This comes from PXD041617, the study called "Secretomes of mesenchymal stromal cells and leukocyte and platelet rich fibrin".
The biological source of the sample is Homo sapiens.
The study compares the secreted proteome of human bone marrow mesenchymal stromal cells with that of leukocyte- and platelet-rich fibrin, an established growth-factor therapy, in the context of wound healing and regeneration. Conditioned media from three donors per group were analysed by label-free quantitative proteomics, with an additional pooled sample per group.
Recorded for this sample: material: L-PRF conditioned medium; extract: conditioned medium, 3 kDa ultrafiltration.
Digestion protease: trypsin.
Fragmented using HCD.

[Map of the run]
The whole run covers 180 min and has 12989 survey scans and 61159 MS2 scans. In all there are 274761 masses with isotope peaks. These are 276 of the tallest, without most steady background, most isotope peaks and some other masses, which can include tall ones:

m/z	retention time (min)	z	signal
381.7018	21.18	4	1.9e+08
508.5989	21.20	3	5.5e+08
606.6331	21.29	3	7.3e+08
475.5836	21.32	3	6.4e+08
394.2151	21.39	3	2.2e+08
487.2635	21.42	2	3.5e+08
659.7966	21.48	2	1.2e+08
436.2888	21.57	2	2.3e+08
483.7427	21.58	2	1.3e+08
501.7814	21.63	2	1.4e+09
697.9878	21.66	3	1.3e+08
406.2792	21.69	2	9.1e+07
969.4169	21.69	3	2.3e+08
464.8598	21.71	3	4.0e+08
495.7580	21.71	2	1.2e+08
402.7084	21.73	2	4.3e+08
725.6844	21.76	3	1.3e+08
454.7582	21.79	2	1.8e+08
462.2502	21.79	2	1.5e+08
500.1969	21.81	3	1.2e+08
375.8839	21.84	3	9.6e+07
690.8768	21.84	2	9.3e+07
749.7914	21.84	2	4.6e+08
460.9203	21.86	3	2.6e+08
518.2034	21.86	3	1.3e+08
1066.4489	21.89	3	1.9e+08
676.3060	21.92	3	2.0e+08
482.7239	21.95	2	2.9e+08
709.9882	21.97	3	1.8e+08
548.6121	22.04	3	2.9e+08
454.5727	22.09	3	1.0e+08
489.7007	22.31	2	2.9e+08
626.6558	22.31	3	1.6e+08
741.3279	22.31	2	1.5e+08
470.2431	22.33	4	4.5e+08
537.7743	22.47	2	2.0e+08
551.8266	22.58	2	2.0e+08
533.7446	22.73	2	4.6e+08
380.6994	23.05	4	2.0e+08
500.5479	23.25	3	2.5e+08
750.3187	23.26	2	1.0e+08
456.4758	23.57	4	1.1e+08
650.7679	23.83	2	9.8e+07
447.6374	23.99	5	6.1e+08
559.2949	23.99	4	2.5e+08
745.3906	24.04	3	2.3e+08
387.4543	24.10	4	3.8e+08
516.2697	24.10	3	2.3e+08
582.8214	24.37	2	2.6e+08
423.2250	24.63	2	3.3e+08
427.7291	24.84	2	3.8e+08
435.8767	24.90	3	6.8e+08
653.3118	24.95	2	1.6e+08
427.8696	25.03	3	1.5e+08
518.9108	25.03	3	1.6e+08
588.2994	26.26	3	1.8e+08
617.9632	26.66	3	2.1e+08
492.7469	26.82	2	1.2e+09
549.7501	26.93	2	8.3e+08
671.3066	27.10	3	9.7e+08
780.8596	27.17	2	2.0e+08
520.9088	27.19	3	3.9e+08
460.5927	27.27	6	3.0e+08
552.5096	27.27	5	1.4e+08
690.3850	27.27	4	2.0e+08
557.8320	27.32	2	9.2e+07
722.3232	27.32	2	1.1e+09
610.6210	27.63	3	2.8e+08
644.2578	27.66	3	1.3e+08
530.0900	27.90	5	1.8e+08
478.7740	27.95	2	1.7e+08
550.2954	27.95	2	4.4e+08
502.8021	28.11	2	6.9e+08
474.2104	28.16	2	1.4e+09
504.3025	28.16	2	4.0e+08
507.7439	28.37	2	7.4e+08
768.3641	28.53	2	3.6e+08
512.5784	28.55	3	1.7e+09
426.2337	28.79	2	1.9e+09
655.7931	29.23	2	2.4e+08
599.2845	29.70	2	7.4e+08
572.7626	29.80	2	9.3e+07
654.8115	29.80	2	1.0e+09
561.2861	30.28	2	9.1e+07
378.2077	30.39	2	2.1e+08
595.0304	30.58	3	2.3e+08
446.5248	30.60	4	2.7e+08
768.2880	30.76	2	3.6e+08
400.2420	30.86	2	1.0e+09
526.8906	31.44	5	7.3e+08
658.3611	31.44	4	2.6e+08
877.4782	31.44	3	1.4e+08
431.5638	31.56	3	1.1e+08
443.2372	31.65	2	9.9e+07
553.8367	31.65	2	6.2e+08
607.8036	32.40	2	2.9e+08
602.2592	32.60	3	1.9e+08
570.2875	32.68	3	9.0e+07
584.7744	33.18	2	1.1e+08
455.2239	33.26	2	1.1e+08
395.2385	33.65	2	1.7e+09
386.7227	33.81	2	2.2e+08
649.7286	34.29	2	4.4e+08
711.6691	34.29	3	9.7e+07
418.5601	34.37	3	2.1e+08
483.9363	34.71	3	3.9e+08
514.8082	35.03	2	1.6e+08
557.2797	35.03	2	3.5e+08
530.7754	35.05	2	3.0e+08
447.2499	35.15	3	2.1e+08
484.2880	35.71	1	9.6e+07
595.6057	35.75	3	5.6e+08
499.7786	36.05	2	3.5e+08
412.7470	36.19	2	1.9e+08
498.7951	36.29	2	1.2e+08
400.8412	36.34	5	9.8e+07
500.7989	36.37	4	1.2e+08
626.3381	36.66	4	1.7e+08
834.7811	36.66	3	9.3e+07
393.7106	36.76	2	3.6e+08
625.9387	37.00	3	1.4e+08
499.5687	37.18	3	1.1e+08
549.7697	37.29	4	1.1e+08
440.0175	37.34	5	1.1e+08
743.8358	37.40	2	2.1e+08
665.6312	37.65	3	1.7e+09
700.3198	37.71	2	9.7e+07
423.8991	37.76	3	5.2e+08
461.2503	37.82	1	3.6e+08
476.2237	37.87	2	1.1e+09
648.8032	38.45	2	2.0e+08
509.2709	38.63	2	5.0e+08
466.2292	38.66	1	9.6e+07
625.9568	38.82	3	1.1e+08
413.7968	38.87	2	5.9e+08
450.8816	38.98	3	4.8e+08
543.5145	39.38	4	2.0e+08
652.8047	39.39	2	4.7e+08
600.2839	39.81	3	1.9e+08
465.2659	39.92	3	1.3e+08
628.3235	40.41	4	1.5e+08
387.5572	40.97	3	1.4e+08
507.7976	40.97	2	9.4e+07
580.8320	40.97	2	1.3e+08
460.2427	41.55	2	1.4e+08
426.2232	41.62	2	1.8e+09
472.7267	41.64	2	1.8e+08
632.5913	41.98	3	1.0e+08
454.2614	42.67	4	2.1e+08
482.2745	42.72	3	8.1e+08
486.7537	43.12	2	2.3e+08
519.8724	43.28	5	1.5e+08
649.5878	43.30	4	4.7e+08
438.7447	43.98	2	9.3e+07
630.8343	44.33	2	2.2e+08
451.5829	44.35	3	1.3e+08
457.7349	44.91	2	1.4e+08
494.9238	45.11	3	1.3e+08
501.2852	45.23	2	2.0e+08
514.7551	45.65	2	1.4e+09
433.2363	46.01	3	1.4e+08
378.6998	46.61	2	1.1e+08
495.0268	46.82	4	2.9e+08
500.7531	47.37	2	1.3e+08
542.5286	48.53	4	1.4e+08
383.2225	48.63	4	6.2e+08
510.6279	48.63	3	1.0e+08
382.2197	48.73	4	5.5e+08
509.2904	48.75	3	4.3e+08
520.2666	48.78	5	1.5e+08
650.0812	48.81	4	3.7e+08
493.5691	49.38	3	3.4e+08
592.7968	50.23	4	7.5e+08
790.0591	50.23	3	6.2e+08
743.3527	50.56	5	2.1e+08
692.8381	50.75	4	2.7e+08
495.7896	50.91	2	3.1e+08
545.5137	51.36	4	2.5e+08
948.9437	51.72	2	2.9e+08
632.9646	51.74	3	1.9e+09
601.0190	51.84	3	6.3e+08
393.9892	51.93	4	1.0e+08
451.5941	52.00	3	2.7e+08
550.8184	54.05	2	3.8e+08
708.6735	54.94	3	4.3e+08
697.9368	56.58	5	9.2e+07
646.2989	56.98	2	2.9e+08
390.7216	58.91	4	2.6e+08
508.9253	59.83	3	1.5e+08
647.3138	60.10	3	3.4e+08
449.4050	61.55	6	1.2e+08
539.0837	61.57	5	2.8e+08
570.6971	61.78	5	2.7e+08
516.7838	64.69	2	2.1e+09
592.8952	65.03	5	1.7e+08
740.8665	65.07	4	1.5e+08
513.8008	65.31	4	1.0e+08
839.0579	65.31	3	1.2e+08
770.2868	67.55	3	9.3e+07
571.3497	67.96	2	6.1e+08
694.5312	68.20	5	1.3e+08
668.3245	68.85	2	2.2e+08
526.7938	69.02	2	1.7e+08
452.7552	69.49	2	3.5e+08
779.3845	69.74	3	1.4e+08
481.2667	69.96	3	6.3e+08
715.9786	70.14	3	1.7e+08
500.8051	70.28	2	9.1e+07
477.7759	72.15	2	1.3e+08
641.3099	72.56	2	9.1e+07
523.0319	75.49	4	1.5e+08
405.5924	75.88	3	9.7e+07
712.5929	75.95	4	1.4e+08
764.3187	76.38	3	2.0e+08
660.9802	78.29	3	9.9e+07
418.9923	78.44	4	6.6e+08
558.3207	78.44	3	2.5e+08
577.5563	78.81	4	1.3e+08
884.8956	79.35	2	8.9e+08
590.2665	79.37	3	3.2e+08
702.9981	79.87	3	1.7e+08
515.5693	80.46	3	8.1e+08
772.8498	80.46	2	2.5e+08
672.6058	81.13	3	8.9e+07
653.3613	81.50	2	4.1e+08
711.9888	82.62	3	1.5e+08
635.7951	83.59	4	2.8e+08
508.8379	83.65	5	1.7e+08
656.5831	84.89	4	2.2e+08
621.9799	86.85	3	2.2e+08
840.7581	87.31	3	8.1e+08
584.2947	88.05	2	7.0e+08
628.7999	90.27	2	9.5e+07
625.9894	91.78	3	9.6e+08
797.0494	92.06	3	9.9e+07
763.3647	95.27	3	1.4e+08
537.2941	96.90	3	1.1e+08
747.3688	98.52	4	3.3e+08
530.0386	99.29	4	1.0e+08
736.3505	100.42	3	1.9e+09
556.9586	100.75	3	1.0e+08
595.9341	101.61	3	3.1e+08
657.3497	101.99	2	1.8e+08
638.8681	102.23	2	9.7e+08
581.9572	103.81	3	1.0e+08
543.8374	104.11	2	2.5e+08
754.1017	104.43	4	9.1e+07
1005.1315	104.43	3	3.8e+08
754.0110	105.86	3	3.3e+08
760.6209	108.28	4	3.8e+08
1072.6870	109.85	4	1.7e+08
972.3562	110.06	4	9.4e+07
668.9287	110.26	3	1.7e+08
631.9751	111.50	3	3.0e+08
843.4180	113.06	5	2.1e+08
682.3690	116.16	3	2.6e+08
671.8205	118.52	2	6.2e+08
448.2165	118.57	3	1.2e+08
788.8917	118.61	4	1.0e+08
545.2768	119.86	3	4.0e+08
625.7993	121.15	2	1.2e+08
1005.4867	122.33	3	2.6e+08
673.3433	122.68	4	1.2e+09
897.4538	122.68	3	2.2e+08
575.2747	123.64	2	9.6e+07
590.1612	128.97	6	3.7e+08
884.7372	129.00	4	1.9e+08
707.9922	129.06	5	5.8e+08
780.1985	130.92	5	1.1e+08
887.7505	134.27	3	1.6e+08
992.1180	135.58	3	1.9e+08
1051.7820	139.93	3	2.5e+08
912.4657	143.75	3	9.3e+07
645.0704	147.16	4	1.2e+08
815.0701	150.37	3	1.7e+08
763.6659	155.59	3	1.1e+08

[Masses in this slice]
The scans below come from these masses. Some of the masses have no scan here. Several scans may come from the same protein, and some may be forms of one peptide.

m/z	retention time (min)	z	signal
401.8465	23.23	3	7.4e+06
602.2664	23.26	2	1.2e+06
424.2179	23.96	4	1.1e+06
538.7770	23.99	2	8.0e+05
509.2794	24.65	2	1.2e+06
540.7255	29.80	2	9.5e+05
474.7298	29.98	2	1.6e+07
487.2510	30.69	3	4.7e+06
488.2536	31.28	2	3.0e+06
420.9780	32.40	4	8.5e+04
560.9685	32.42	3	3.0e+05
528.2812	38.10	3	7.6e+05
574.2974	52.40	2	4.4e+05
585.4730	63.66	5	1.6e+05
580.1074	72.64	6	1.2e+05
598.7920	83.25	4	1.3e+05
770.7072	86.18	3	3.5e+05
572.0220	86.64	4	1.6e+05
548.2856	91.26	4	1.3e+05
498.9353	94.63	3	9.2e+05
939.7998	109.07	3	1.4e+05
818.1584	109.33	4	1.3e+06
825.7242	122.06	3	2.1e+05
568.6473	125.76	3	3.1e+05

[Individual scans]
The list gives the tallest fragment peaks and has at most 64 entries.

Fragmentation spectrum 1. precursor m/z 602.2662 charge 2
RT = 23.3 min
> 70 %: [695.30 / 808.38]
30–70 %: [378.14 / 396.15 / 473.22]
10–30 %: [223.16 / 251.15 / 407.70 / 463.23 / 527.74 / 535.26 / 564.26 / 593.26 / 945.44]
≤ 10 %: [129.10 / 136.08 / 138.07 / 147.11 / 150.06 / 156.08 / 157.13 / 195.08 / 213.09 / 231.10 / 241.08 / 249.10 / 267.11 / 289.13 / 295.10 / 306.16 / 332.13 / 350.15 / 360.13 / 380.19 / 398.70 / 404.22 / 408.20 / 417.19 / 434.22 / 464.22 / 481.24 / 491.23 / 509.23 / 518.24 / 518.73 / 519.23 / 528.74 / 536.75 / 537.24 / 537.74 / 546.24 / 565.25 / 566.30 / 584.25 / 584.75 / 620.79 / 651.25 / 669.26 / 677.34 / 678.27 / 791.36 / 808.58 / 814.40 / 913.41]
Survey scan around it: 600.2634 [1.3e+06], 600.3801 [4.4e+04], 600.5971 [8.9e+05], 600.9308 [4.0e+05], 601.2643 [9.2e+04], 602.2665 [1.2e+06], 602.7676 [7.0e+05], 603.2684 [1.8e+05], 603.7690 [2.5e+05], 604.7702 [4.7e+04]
Annotated peaks:
ion	m/z
y_1	150.06
y_2	306.16
y_3	434.22
y_4	535.26
y_5	695.30
y_6	808.38
y_7	945.44
y_7++	473.22
y_8++	537.74
b_3	396.15
b_4	509.23
b_5	669.26
b_8++	527.74
y_2-NH3	289.13
y_3-NH3	417.19
y_4-NH3	518.24
y_5-NH3	678.27
y_6-NH3	791.36
y_7-H2O++	464.22
y_8-H2O++	528.74
b_2-H2O	241.08
b_3-H2O	378.14
b_4-H2O	491.23
b_5-H2O	651.25
b_8-H2O++	518.73
b_8-NH3++	519.23
a_2	231.10
parent-H2O++	593.26
internal HL-CO	223.16
internal EH-H2O	249.10
internal HL	251.15
internal EH	267.11
internal EHL	380.19
internal C[+57.0215]TQR	546.24
What it could be:
* EEHLC[+57.0215]TQRM | near certain

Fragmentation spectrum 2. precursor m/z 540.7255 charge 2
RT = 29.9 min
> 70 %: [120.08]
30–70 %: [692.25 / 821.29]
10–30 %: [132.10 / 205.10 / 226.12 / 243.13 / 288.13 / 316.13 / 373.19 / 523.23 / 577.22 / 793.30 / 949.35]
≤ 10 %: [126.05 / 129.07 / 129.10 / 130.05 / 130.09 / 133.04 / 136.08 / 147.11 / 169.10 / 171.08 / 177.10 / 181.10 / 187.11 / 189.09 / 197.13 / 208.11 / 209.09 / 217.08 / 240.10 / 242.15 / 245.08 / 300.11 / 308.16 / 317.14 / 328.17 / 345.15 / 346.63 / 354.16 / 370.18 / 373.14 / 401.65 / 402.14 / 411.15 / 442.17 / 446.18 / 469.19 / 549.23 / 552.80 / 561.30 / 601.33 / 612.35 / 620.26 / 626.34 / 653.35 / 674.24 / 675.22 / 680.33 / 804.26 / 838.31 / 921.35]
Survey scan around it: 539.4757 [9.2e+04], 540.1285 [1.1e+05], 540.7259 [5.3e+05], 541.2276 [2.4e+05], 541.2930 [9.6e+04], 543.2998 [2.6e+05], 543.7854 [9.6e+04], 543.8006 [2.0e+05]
Annotated peaks:
ion	m/z
y_1	132.10
b_2	317.14
b_3	446.18
b_4	577.22
b_5	692.25
b_5++	346.63
b_6	821.29
b_6++	411.15
b_7	949.35
y_2-H2O	242.15
y_2-NH3	243.13
b_2-NH3	300.11
b_5-H2O	674.24
b_5-NH3	675.22
b_6-NH3	804.26
b_6-H2O++	402.14
a_1	133.04
a_4	549.23
a_6	793.30
What it could be:
* C[+57.0215]REMDEQI | near certain

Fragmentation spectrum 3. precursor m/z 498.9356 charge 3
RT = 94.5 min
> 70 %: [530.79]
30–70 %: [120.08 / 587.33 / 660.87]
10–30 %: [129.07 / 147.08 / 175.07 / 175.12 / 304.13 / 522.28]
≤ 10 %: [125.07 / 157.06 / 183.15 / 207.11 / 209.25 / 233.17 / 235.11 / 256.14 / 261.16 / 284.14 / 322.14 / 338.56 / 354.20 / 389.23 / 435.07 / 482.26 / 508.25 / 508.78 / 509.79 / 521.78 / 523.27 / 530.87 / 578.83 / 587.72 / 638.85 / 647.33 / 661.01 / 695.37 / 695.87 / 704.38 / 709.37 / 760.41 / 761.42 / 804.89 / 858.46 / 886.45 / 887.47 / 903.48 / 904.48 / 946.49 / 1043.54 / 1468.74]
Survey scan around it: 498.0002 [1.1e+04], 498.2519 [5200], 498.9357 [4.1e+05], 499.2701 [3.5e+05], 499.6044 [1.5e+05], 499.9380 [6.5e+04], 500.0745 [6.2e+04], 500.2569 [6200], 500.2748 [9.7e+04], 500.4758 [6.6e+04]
Annotated peaks:
ion	m/z
y_1	175.12
y_4	508.25
y_6++	389.23
y_7++	482.26
y_8++	530.79
y_9++	587.33
y_10++	660.87
y_11++	704.38
b_2	175.07
b_3	322.14
y_5-NH3	647.33
y_6-NH3	760.41
y_7-NH3	946.49
y_8-NH3	1043.54
y_8-H2O++	521.78
y_8-NH3++	522.28
y_11-H2O++	695.37
y_11-NH3++	695.87
b_2-H2O	157.06
b_3-H2O	304.13
a_2	147.08
internal SF-CO	207.11
internal SF	235.11
internal PW-CO	256.14
internal PW	284.14
Imm-F	120.08
What it could be:
* SSFLPWIRTTMR | near certain

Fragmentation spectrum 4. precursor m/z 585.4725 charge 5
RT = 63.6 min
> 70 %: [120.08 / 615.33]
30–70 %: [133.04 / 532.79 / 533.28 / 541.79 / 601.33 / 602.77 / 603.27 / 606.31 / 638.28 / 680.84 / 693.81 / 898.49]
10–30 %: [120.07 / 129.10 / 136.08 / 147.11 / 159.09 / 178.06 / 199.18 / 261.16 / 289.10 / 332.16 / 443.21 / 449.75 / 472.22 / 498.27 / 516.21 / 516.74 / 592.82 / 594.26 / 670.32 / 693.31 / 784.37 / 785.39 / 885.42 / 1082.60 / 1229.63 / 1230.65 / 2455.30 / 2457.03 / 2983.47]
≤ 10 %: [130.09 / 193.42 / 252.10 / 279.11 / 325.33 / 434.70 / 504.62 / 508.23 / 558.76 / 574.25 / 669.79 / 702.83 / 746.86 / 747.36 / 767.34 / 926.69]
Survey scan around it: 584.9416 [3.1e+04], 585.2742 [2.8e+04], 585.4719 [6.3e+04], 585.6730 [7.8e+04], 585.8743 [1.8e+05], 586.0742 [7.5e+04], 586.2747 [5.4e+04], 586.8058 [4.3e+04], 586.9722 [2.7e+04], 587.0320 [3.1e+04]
Annotated peaks:
ion	m/z
y_1	147.11
y_3	261.16
y_7	670.32
y_8	784.37
y_9	885.42
y_9++	443.21
y_10++	516.74
y_11++	574.25
y_12++	602.77
y_13++	638.28
b_7	785.39
b_8	898.49
b_8++	449.75
b_9++	498.27
b_10++	541.79
b_11	1229.63
b_11++	615.33
b_12++	680.84
y_1-H2O	129.10
y_1-NH3	130.09
y_8-NH3	767.34
y_9-NH3++	434.70
y_10-NH3++	508.23
y_12-NH3++	594.26
y_14-H2O++	693.31
y_14-NH3++	693.81
b_10-H2O++	532.79
b_10-NH3++	533.28
b_11-H2O++	606.31
internal FM	279.11
internal C[+57.0215]Q	289.10
internal PSF	332.16
Imm-F	120.08
Imm-C(cam)	133.04
What it could be:
* GSTFHRVIPSFMC[+57.0215]QAGDFTNHNGTGGK | near certain

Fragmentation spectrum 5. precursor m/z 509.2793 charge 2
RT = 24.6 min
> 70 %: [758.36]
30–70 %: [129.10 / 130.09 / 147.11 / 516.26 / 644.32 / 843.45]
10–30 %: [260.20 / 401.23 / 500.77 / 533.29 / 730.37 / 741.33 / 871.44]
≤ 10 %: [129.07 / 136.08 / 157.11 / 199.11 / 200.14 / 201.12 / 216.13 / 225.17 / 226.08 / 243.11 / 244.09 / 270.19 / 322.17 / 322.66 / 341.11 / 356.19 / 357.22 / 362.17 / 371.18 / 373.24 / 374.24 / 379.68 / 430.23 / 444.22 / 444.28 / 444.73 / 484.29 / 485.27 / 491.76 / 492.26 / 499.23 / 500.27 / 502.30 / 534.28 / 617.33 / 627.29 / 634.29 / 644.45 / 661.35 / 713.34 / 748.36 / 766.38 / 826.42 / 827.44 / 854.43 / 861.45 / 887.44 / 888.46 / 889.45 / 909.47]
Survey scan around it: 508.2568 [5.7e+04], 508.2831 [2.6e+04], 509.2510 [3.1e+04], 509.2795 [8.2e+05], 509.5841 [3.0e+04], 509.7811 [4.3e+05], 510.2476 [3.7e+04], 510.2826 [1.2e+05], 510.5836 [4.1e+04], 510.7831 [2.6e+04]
Annotated peaks:
ion	m/z
y_1	147.11
y_2	260.20
y_3	374.24
y_4	502.30
y_5	617.33
y_6	748.36
y_7	861.45
b_2	270.19
b_3	401.23
b_4	516.26
b_5	644.32
b_5++	322.66
b_6	758.36
b_6++	379.68
b_7	871.44
y_1-H2O	129.10
y_1-NH3	130.09
y_3-NH3	357.22
y_4-H2O	484.29
y_4-NH3	485.27
y_7-H2O	843.45
b_4-NH3	499.23
b_5-NH3	627.29
b_6-NH3	741.33
b_6-NH3++	371.18
a_3	373.24
a_6	730.37
parent-H2O++	500.27
parent-NH3++	500.77
internal QN	243.11
internal DQ	244.09
internal QNL	356.19
What it could be:
* RLMDQNLK | near certain

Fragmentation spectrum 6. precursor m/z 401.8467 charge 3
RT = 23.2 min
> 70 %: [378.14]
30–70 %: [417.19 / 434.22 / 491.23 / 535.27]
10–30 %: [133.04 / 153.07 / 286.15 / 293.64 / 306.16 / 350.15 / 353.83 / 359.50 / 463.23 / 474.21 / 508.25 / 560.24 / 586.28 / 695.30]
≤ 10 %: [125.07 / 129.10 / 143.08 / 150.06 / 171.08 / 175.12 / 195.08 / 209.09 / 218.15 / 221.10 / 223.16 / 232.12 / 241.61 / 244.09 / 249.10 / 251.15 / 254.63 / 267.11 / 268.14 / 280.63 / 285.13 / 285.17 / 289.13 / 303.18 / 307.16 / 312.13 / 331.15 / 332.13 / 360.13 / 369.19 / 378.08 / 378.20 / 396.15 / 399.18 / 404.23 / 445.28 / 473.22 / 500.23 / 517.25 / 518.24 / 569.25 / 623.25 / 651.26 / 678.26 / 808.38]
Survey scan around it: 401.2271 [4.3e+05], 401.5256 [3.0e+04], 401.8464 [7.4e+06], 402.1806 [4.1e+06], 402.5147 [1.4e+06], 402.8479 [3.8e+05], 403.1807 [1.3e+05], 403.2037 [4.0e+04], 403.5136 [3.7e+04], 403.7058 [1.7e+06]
Same neutral mass as scan 1, at another charge and at about the same time. Shared peaks include scan 1's b_3, y_1, y_2, y_3, y_4, y_5 and y_6.
Annotated peaks:
ion	m/z
y_1	150.06
y_2	306.16
y_3	434.22
y_4	535.27
y_5	695.30
y_6	808.38
b_3	396.15
y_2-NH3	289.13
y_3-NH3	417.19
y_4-H2O	517.25
y_4-NH3	518.24
b_3-H2O	378.14
b_4-H2O	491.23
b_5-H2O	651.26
internal HL-CO	223.16
internal EH-H2O	249.10
internal HL	251.15
internal EH	267.11
internal QR	285.17
Imm-C(cam)	133.04
What it could be:
* EEHLC[+57.0215]TQRM | near certain

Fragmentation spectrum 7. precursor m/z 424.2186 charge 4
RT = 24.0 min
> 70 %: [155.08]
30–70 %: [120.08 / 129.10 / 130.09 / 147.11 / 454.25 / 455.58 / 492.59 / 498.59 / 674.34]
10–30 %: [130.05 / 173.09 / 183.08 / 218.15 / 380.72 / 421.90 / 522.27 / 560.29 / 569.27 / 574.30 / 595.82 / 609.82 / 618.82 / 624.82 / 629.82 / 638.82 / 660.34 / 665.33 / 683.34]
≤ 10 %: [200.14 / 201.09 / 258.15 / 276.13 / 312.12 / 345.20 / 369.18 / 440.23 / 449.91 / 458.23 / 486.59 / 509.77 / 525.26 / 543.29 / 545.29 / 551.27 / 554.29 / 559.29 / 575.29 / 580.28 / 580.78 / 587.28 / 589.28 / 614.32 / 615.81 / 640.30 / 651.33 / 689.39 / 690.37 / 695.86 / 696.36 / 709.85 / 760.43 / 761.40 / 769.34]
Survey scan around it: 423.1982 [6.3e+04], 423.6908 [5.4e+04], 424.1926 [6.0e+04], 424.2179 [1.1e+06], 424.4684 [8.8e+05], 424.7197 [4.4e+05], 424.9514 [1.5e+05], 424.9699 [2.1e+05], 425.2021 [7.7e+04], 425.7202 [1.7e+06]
Annotated peaks:
ion	m/z
y_1	147.11
y_2	218.15
y_6	689.39
y_6++	345.20
y_7	760.43
y_7++	380.72
y_8++	454.25
y_10++	554.29
y_11+++	421.90
y_12+++	455.58
y_13+++	498.59
y_14+++	522.27
b_2	201.09
b_5	587.28
y_1-H2O	129.10
y_1-NH3	130.09
y_2-H2O	200.14
y_9-H2O++	509.77
y_10-H2O++	545.29
b_2-H2O	183.08
b_3-H2O	312.12
b_5-H2O	569.27
b_6-H2O	640.30
b_7-H2O	769.34
a_2	173.09
internal AETR	458.23
Imm-F	120.08
What it could be:
* EAETRAEFAERSVAK | near certain

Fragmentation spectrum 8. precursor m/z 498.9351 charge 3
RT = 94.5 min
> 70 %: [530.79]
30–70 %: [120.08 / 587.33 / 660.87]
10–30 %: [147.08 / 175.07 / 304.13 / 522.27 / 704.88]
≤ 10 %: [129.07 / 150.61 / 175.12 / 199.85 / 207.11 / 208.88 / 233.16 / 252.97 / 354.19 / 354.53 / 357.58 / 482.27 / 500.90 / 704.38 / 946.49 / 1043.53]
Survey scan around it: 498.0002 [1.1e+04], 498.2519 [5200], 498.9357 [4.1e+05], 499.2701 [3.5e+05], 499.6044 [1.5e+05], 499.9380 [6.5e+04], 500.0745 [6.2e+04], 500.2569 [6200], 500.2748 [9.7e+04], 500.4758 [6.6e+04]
Same precursor as scan 3 and at about the same time. Shared peaks include that scan's b_2, y_1, y_7++, y_8++, y_9++, y_10++ and y_11++.
Annotated peaks:
ion	m/z
y_1	175.12
y_7++	482.27
y_8++	530.79
y_9++	587.33
y_10++	660.87
y_11++	704.38
b_2	175.07
y_7-NH3	946.49
y_8-NH3	1043.53
y_8-NH3++	522.27
b_3-H2O	304.13
a_2	147.08
Imm-F	120.08
y_11++ 13C	704.88
What it could be:
* SSFLPWIRTTMR | near certain

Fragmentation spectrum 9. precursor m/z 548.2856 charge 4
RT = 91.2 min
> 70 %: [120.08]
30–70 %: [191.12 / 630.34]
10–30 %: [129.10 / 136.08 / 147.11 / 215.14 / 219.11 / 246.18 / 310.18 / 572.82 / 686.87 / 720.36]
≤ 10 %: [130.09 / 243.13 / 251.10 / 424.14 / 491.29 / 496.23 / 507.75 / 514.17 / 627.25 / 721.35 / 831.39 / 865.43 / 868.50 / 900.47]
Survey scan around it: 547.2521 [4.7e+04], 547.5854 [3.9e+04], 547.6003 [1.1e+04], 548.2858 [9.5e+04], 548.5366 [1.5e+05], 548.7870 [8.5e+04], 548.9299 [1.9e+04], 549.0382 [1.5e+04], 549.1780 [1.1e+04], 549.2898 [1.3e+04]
Annotated peaks:
ion	m/z
y_1	147.11
y_2	246.18
y_7	868.50
y_8++	491.29
y_9++	572.82
y_10++	630.34
b_2	219.11
y_1-H2O	129.10
y_1-NH3	130.09
a_2	191.12
internal LE-CO	215.14
internal LE	243.13
Imm-F	120.08
Imm-Y	136.08
What it could be:
* AFLEENNLDYIIRSHEVK | near certain

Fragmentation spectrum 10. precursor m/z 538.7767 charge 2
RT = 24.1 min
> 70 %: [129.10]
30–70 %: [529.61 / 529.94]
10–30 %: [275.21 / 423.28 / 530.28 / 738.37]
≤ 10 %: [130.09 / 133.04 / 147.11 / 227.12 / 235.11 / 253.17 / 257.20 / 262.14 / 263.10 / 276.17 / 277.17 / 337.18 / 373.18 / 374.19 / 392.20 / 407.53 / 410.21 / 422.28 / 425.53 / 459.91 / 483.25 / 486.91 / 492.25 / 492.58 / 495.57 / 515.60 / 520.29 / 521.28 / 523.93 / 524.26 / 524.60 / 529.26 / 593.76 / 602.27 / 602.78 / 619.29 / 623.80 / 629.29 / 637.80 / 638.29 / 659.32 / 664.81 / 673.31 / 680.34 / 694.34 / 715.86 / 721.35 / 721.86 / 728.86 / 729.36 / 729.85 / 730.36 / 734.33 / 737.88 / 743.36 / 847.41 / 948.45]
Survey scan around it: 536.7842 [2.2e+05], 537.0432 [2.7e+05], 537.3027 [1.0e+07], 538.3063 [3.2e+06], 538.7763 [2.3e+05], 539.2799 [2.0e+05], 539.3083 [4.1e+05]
Annotated peaks:
ion	m/z
y_1	147.11
y_2	262.14
y_5	619.29
y_7	847.41
y_8	948.45
y_1-H2O	129.10
y_1-NH3	130.09
y_5-NH3	602.27
What it could be:
* KTIDDLEDK | very likely

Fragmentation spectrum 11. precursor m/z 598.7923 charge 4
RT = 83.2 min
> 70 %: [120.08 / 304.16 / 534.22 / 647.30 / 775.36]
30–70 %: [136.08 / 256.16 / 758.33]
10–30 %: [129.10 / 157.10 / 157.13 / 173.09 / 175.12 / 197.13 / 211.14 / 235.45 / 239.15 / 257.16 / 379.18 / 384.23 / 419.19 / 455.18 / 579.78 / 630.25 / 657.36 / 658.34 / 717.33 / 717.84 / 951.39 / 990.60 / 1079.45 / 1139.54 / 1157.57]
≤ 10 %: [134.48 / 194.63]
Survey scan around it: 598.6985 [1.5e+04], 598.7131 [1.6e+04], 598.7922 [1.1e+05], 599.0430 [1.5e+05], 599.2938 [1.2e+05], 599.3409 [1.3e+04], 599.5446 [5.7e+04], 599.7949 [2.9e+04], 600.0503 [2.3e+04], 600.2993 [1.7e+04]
Annotated peaks:
ion	m/z
y_1	175.12
y_2	304.16
y_3	419.19
y_4	534.22
y_5	647.30
y_6	775.36
b_2	157.10
b_3	256.16
b_11	1157.57
b_13++	717.33
y_6-NH3	758.33
y_6-H2O++	379.18
b_11-H2O	1139.54
a_2	129.10
internal GVVQ	384.23
Imm-F	120.08
Imm-Y	136.08
What it could be:
* VGVVQYSHEGTFEAIQLDDER | near certain

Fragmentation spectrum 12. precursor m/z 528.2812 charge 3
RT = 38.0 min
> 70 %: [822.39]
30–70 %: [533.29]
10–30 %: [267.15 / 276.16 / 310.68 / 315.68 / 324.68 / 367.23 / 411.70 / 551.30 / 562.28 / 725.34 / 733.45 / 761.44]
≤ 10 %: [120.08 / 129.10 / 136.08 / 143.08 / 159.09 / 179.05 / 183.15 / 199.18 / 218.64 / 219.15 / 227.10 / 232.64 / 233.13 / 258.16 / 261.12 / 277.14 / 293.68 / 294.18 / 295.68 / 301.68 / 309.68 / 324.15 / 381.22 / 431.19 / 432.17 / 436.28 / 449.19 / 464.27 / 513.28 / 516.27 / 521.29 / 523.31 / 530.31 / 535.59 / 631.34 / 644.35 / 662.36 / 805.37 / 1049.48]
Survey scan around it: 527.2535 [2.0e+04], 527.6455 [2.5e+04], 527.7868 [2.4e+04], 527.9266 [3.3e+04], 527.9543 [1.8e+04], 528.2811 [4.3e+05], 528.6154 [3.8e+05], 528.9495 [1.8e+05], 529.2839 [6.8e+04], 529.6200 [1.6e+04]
Annotated peaks:
ion	m/z
y_2	276.16
y_4	533.29
y_4++	267.15
y_7	822.39
y_7++	411.70
y_10++	562.28
b_7	761.44
b_7++	381.22
y_1-H2O	129.10
y_4-NH3	516.27
y_7-NH3	805.37
b_2-H2O	258.16
Imm-F	120.08
What it could be:
* KFLASLTDSSEKEK | toss-up

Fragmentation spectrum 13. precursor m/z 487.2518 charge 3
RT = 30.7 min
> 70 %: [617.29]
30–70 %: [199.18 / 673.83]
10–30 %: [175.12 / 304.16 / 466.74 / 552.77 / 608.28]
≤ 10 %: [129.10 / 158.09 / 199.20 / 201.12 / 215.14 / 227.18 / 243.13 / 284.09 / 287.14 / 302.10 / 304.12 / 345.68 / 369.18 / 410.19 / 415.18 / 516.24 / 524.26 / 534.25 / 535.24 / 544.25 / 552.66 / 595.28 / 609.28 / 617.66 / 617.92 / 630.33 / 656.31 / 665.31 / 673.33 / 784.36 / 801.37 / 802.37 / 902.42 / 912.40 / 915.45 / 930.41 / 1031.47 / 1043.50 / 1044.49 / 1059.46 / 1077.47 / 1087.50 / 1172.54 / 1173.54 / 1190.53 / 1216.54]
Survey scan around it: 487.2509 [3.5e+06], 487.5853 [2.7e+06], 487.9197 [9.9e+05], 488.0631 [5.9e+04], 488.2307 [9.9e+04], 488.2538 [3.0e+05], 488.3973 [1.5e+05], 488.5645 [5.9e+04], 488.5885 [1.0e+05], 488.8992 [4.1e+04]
Annotated peaks:
ion	m/z
y_1	175.12
y_2	304.16
y_4	534.25
y_5++	345.68
y_7++	466.74
y_8++	524.26
y_9++	552.77
y_10++	617.29
y_11++	673.83
b_2	227.18
y_1-NH3	158.09
y_2-NH3	287.14
y_4-H2O	516.24
y_6-NH3	802.37
y_7-NH3	915.45
y_9-NH3	1087.50
y_9-NH3++	544.25
y_10-NH3	1216.54
y_10-H2O++	608.28
y_11-NH3++	665.31
a_2	199.18
internal IE-CO	215.14
internal IE	243.13
internal EGD-H2O	284.09
internal EGD	302.10
internal IEGD	415.18
What it could be:
* IIEGDLERTEER | near certain

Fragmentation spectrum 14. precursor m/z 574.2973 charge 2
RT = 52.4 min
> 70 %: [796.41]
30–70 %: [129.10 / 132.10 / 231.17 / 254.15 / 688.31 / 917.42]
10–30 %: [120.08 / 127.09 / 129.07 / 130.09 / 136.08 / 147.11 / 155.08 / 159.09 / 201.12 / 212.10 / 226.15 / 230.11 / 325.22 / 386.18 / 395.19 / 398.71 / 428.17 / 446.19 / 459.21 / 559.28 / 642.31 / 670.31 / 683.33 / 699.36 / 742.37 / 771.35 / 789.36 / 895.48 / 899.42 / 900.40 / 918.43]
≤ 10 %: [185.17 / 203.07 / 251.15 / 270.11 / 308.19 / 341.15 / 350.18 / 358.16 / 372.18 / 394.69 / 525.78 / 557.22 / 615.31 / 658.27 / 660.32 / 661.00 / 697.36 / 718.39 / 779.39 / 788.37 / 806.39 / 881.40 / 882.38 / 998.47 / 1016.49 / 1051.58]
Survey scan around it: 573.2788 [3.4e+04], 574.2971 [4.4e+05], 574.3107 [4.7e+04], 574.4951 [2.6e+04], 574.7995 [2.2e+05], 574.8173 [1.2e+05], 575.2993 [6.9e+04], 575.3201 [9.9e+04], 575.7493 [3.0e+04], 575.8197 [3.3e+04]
Annotated peaks:
ion	m/z
y_1	132.10
y_2	231.17
b_2	203.07
b_4	446.19
b_5	559.28
b_6	688.31
b_7	789.36
b_7++	395.19
b_8	917.42
b_8++	459.21
b_9	1016.49
b_4-H2O	428.17
b_6-H2O	670.31
b_7-H2O	771.35
b_7-H2O++	386.18
b_8-H2O	899.42
b_8-NH3	900.40
internal DLE	358.16
What it could be:
* SDKDLETQVI | near certain

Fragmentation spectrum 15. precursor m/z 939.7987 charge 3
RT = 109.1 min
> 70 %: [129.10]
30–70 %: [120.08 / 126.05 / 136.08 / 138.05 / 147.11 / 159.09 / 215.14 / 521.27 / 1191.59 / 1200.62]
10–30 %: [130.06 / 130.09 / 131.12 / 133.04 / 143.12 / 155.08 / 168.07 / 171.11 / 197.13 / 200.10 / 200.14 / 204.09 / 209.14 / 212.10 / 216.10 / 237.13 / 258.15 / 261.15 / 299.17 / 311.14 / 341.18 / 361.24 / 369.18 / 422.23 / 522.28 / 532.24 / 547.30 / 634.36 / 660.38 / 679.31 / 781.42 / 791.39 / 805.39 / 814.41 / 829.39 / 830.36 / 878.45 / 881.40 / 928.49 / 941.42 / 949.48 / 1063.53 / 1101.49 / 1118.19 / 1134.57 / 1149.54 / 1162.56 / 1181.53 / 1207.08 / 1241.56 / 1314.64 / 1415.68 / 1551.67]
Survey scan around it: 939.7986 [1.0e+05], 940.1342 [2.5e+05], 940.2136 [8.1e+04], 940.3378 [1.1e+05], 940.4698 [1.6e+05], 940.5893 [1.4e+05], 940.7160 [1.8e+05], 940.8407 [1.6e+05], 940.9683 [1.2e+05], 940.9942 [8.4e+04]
Annotated peaks:
ion	m/z
y_1	147.11
y_3	361.24
y_4	521.27
y_5	634.36
y_6	781.42
y_7	928.49
y_10	1200.62
y_11	1314.64
y_12	1415.68
b_2	237.13
b_6	547.30
b_7	660.38
b_9	878.45
b_10	949.48
b_11	1063.53
b_12	1134.57
b_13	1191.59
b_19++	881.40
y_1-H2O	129.10
y_1-NH3	130.09
y_14-NH3++	805.39
b_18-NH3++	829.39
a_2	209.14
internal GPG	212.10
Imm-F	120.08
Imm-C(cam)	133.04
What it could be:
* HVGPGVLSMANAGPNTNGSQFFIC[+57.0215]TIK | near certain

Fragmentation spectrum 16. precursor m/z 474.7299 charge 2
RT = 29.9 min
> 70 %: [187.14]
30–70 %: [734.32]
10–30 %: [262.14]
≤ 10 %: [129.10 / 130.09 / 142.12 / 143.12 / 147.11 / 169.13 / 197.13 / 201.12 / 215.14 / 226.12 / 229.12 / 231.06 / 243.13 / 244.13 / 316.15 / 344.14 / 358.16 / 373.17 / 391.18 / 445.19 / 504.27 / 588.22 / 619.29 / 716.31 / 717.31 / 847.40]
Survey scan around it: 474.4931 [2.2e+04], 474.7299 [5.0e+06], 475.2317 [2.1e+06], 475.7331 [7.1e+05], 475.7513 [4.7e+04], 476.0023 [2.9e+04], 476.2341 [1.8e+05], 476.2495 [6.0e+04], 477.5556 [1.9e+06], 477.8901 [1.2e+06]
Against scan 10, the neutral mass is about 128.09 Da lighter. Recurring here: that scan's y_1, y_2, y_5 and y_7.
Annotated peaks:
ion	m/z
y_1	147.11
y_2	262.14
y_3	391.18
y_4	504.27
y_5	619.29
y_6	734.32
y_7	847.40
b_2	215.14
b_4	445.19
y_1-H2O	129.10
y_1-NH3	130.09
y_2-H2O	244.13
y_3-H2O	373.17
y_6-H2O	716.31
b_2-H2O	197.13
a_2	187.14
internal ID-CO	201.12
internal ID	229.12
internal DD	231.06
internal LE	243.13
internal IDD	344.14
internal DLE	358.16
What it could be:
* TIDDLEDK | near certain

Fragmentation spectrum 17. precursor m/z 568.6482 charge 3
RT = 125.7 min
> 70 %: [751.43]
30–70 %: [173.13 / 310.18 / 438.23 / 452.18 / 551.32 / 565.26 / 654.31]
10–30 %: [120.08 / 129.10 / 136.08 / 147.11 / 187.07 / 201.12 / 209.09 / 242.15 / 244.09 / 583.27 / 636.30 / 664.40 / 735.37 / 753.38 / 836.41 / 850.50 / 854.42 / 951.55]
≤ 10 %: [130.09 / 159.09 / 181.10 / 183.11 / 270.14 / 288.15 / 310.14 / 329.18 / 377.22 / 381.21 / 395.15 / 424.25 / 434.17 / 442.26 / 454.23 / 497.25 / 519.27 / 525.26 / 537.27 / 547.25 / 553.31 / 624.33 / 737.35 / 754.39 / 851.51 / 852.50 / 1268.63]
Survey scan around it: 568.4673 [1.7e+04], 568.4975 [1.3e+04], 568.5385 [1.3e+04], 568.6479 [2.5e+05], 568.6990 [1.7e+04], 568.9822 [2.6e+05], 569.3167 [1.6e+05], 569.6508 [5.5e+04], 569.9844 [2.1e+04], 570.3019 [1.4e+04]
Annotated peaks:
ion	m/z
y_1	147.11
y_2	310.18
y_3	381.21
y_4	438.23
y_5	551.32
y_6	664.40
y_7	751.43
y_8	850.50
y_9	951.55
b_6	583.27
b_7	654.31
b_8	753.38
b_9	854.42
y_1-H2O	129.10
y_1-NH3	130.09
b_2-H2O	209.09
b_4-H2O	395.15
b_5-H2O	452.18
b_6-H2O	565.26
b_7-H2O	636.30
b_8-H2O	735.37
b_9-H2O	836.41
internal VT-CO	173.13
internal VT-H2O	183.11
internal GE	187.07
internal VT	201.12
internal GLA	242.15
internal GEG	244.09
internal TVS-H2O	270.14
internal TVS	288.15
internal PGEGLA	525.26
Imm-Y	136.08
What it could be:
* EPGEGLAVTVSLIGAYK | near certain

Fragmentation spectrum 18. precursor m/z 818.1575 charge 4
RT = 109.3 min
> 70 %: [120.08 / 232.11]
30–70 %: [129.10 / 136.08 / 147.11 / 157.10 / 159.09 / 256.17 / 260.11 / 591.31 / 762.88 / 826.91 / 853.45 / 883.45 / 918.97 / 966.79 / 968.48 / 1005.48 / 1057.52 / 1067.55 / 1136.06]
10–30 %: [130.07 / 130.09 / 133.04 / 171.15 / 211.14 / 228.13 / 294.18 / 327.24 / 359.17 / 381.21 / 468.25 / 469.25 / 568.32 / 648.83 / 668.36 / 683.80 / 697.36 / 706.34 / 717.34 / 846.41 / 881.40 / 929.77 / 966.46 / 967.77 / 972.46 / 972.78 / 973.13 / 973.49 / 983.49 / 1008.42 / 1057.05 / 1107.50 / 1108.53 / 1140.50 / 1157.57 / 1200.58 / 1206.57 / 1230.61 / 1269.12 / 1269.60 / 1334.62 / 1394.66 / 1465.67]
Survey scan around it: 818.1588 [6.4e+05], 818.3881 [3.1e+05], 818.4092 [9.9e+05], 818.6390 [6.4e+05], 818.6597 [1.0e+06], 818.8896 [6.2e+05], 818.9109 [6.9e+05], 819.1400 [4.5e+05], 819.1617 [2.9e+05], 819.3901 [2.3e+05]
Relative to scan 11, the neutral mass is about 877.46 Da heavier. Shared peaks include that scan's b_2, b_3, b_11 and b_13++.
Annotated peaks:
ion	m/z
y_1	147.11
y_2	294.18
y_3	381.21
y_4	468.25
y_6	668.36
y_10++	591.31
y_11++	648.83
y_12++	706.34
y_13++	762.88
y_14++	826.91
y_15++	883.45
y_16++	918.97
y_17++	983.49
y_20++	1136.06
y_21++	1200.58
y_22++	1269.12
y_22+++	846.41
y_24+++	929.77
y_25+++	972.46
y_26+++	1005.48
y_28+++	1057.52
b_2	157.10
b_3	256.17
b_11	1157.57
b_13++	717.34
y_1-NH3	130.09
y_12-NH3	1394.66
a_2	129.10
internal VQ	228.13
Imm-F	120.08
Imm-Y	136.08
What it could be:
* VGVVQYSHEGTFEAIQLDDERIDSLSSFK | near certain

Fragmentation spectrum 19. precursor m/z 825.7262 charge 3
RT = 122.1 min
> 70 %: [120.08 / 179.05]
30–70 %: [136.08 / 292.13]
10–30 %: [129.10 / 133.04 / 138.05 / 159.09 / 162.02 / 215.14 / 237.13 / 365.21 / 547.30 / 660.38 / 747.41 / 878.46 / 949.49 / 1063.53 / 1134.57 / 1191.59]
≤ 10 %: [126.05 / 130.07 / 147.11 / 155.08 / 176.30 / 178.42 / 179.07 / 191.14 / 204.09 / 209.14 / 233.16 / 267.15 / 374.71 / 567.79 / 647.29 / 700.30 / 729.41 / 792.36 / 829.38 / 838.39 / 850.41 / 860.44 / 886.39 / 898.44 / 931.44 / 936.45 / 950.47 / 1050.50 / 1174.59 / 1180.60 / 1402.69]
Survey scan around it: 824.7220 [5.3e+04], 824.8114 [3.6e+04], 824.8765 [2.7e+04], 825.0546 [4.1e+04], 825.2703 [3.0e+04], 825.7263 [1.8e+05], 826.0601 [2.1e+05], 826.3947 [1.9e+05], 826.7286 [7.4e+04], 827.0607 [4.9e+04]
Relative to scan 15, this peptide measures about 342.22 Da lighter. The peaks in common include that scan's b_2, b_6, b_7, b_9, b_10, b_11, b_12 and b_13. Shifted by that mass: that scan's y_5 to 292.13 (y_2 here).
Annotated peaks:
ion	m/z
y_1	179.05
y_2	292.13
b_2	237.13
b_6	547.30
b_7	660.38
b_8	747.41
b_9	878.46
b_10	949.49
b_11	1063.53
b_12	1134.57
b_12++	567.79
b_13	1191.59
b_15	1402.69
b_8-H2O	729.41
b_8-H2O++	365.21
b_9-H2O	860.44
b_18-NH3++	829.38
b_20-H2O++	936.45
a_2	209.14
internal GP	155.08
Imm-F	120.08
Imm-C(cam)	133.04
What it could be:
* HVGPGVLSMANAGPNTNGSQFFIC[+57.0215] | near certain

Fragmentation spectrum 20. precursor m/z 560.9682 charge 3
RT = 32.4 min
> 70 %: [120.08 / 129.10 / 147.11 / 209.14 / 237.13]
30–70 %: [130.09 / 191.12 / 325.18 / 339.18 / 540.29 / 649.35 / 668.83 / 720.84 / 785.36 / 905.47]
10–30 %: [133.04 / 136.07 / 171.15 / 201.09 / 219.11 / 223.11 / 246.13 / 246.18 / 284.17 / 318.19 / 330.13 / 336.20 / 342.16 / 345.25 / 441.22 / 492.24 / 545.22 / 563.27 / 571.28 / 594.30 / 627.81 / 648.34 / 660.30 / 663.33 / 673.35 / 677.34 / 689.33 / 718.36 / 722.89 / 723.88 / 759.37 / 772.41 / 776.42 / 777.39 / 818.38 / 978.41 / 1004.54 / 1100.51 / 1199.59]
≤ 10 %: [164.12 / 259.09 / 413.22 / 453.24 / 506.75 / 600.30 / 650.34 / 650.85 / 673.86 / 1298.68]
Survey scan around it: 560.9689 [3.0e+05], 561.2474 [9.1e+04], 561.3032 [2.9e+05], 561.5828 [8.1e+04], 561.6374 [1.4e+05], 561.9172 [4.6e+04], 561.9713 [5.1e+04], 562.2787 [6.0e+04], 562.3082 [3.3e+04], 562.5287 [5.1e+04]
Annotated peaks:
ion	m/z
y_1	147.11
y_2	246.18
y_3	345.25
y_6	648.34
y_7	777.39
y_8	905.47
y_8++	453.24
y_9	1004.54
y_12++	673.35
y_13++	722.89
y_14++	772.41
b_2	237.13
b_3	336.20
b_5	540.29
b_6	677.34
b_6++	339.18
b_7	776.42
b_12++	668.83
b_13++	718.36
y_1-H2O	129.10
y_1-NH3	130.09
y_7-H2O	759.37
b_3-H2O	318.19
b_12-NH3++	660.30
a_2	209.14
internal FGH	342.16
internal VFGH	441.22
Imm-F	120.08
What it could be:
* HVVFGHVKEGMDVVK | near certain

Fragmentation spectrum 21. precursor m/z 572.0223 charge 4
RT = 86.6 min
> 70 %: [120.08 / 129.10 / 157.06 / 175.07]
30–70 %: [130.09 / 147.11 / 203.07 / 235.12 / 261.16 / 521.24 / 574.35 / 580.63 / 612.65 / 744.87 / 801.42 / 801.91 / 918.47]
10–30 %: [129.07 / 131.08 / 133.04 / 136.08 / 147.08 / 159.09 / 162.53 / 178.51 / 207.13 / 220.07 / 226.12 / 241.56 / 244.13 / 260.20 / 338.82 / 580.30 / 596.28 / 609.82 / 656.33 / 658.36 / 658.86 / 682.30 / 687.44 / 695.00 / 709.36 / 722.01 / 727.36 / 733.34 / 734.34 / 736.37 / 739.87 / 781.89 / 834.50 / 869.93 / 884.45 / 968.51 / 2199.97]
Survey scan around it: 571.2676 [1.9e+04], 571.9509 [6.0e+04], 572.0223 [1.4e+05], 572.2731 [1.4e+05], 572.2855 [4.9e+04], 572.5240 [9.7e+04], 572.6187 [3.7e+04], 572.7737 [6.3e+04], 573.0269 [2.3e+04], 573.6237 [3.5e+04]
Annotated peaks:
ion	m/z
y_1	147.11
y_2	261.16
y_2++	131.08
y_4	521.24
y_12++	709.36
y_13++	744.87
y_14++	801.42
y_15++	869.93
y_15+++	580.30
y_16++	918.47
y_16+++	612.65
y_18+++	695.00
y_19+++	733.34
b_2	203.07
y_1-H2O	129.10
y_1-NH3	130.09
y_2-NH3	244.13
y_13-NH3++	736.37
a_2	175.07
Imm-C(cam)	133.04
y_15+++ 13C	580.63
What it could be:
* SDC[+57.0215]SPHIANIGRLVEDMENK | near certain

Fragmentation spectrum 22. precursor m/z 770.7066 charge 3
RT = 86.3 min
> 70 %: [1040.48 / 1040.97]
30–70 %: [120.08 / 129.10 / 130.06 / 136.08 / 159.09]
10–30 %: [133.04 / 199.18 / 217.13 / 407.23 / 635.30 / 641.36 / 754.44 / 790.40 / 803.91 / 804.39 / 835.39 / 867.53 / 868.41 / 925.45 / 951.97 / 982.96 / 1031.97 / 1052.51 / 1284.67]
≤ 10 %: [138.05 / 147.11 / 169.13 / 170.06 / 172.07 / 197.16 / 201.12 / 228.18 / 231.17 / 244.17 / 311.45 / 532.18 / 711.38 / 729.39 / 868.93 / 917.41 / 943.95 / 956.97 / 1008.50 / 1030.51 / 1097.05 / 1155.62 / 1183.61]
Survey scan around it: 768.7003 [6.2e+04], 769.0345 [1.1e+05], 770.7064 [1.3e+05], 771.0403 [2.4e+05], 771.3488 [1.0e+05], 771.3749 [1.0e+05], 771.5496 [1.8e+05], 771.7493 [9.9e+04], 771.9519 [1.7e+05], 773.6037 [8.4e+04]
Annotated peaks:
ion	m/z
y_2	231.17
y_14++	835.39
b_5	641.36
b_6	754.44
b_7	867.53
b_9	1155.62
b_10	1284.67
b_13++	803.91
b_14++	868.41
b_15++	925.45
b_16++	982.96
b_17++	1040.48
b_17-NH3++	1031.97
Imm-C(cam)	133.04
What it could be:
* LREIELLC[+57.0215]QEHGQENDDLV | near certain

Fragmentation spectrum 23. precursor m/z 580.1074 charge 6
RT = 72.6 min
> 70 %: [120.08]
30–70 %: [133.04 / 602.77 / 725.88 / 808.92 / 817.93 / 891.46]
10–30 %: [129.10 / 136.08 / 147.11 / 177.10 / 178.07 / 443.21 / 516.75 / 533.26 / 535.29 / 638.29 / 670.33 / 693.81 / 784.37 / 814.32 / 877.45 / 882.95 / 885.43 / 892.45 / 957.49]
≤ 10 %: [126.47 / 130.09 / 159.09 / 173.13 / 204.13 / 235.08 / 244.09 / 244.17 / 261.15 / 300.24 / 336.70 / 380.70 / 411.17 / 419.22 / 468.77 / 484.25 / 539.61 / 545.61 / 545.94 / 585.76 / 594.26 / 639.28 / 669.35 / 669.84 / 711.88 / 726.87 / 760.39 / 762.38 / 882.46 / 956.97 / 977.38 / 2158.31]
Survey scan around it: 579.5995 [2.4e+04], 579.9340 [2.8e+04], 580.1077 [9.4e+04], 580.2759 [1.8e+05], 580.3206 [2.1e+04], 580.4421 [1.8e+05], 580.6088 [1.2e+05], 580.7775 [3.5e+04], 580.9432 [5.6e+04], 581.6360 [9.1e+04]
Relative to scan 4, this peptide measures about 552.27 Da heavier. Recurring here: scan 4's y_3, y_7, y_8, y_9, y_9++, y_10++, y_12++ and y_13++. Moved by the same mass, divided by the ion's charge: scan 4's b_8++ to 725.88 (b_13++ here), b_10++ to 817.93 (b_15++ here), b_11++ to 891.46 (b_16++ here), b_12++ to 956.97 (b_17++ here).
Annotated peaks:
ion	m/z
y_1	147.11
y_2	204.13
y_3	261.15
y_5	419.22
y_6	533.26
y_7	670.33
y_8	784.37
y_9	885.43
y_9++	443.21
y_10++	516.75
y_12++	602.77
y_13++	638.29
b_13++	725.88
b_13+++	484.25
b_15++	817.93
b_15+++	545.61
b_16++	891.46
b_17++	956.97
y_1-H2O	129.10
y_1-NH3	130.09
y_12-NH3++	594.26
y_14-NH3++	693.81
b_15-H2O++	808.92
b_16-H2O++	882.46
b_16-NH3++	882.95
a_2	177.10
internal AGD	244.09
Imm-F	120.08
Imm-C(cam)	133.04
Imm-Y	136.08
b_15+++ 13C	545.94
What it could be:
* GFGYKGSTFHRVIPSFMC[+57.0215]QAGDFTNHNGTGGK | very likely

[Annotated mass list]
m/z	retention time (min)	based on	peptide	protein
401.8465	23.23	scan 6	EEHLC[+57.0215]TQRM	TPM3
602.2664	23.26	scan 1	EEHLC[+57.0215]TQRM	TPM3
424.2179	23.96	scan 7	EAETRAEFAERSVAK	TPM3 (or a close relative)
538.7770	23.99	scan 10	KTIDDLEDK	TPM3
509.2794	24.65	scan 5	RLMDQNLK	TPM3 (or a close relative)
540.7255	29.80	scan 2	C[+57.0215]REMDEQI	TPM3 (or a close relative)
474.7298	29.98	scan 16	TIDDLEDK	TPM3
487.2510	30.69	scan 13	IIEGDLERTEER	TPM3 (or a close relative)
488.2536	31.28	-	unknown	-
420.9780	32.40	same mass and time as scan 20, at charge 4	HVVFGHVKEGMDVVK	PPIF
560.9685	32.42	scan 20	HVVFGHVKEGMDVVK	PPIF
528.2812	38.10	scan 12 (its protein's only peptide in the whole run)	KFLASLTDSSEKEK (only a guess)	SACS, if the peptide is right (rests on one peptide)
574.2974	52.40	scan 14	SDKDLETQVI	MAPRE2
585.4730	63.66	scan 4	GSTFHRVIPSFMC[+57.0215]QAGDFTNHNGTGGK	PPIF
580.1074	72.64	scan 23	GFGYKGSTFHRVIPSFMC[+57.0215]QAGDFTNHNGTGGK	PPIF
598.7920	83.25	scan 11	VGVVQYSHEGTFEAIQLDDER	COL6A2
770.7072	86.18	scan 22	LREIELLC[+57.0215]QEHGQENDDLV	MAPRE2
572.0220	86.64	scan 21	SDC[+57.0215]SPHIANIGRLVEDMENK	CAPZB
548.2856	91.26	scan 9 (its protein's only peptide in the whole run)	AFLEENNLDYIIRSHEVK	PPP5C (rests on one peptide)
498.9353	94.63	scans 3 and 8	SSFLPWIRTTMR	CTSG
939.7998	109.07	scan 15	HVGPGVLSMANAGPNTNGSQFFIC[+57.0215]TIK	PPIF
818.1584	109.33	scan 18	VGVVQYSHEGTFEAIQLDDERIDSLSSFK	COL6A2
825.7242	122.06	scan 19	HVGPGVLSMANAGPNTNGSQFFIC[+57.0215]	PPIF
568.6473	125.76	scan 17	EPGEGLAVTVSLIGAYK	PCOLCE

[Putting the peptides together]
- Scans 1, 2, 5, 6, 7, 10, 13 and 16: 7 peptides of Isoform 2 of Tropomyosin alpha-3 chain (TPM3, P06753-2). These scans cover residues 135-146, 154-169, 198-212, 215-223 and 229-237 of its 248 residues. 4 of the peptides could also come from a close relative.
- Scans 4, 15, 19, 20 and 23: 5 peptides of Peptidyl-prolyl cis-trans isomerase F, mitochondrial (PPIF, P30405). These scans cover residues 87-118, 134-160 and 168-182 of its 207 residues.
- Scans 11 and 18: 2 peptides of Collagen alpha-2(VI) chain (COL6A2, P12110). These scans cover residues 660-688 of its 1019 residues.
- Scans 14 and 22: 2 peptides of Microtubule-associated protein RP/EB family member 2 (MAPRE2, Q15555). These scans cover residues 236-245 and 272-290 of its 327 residues.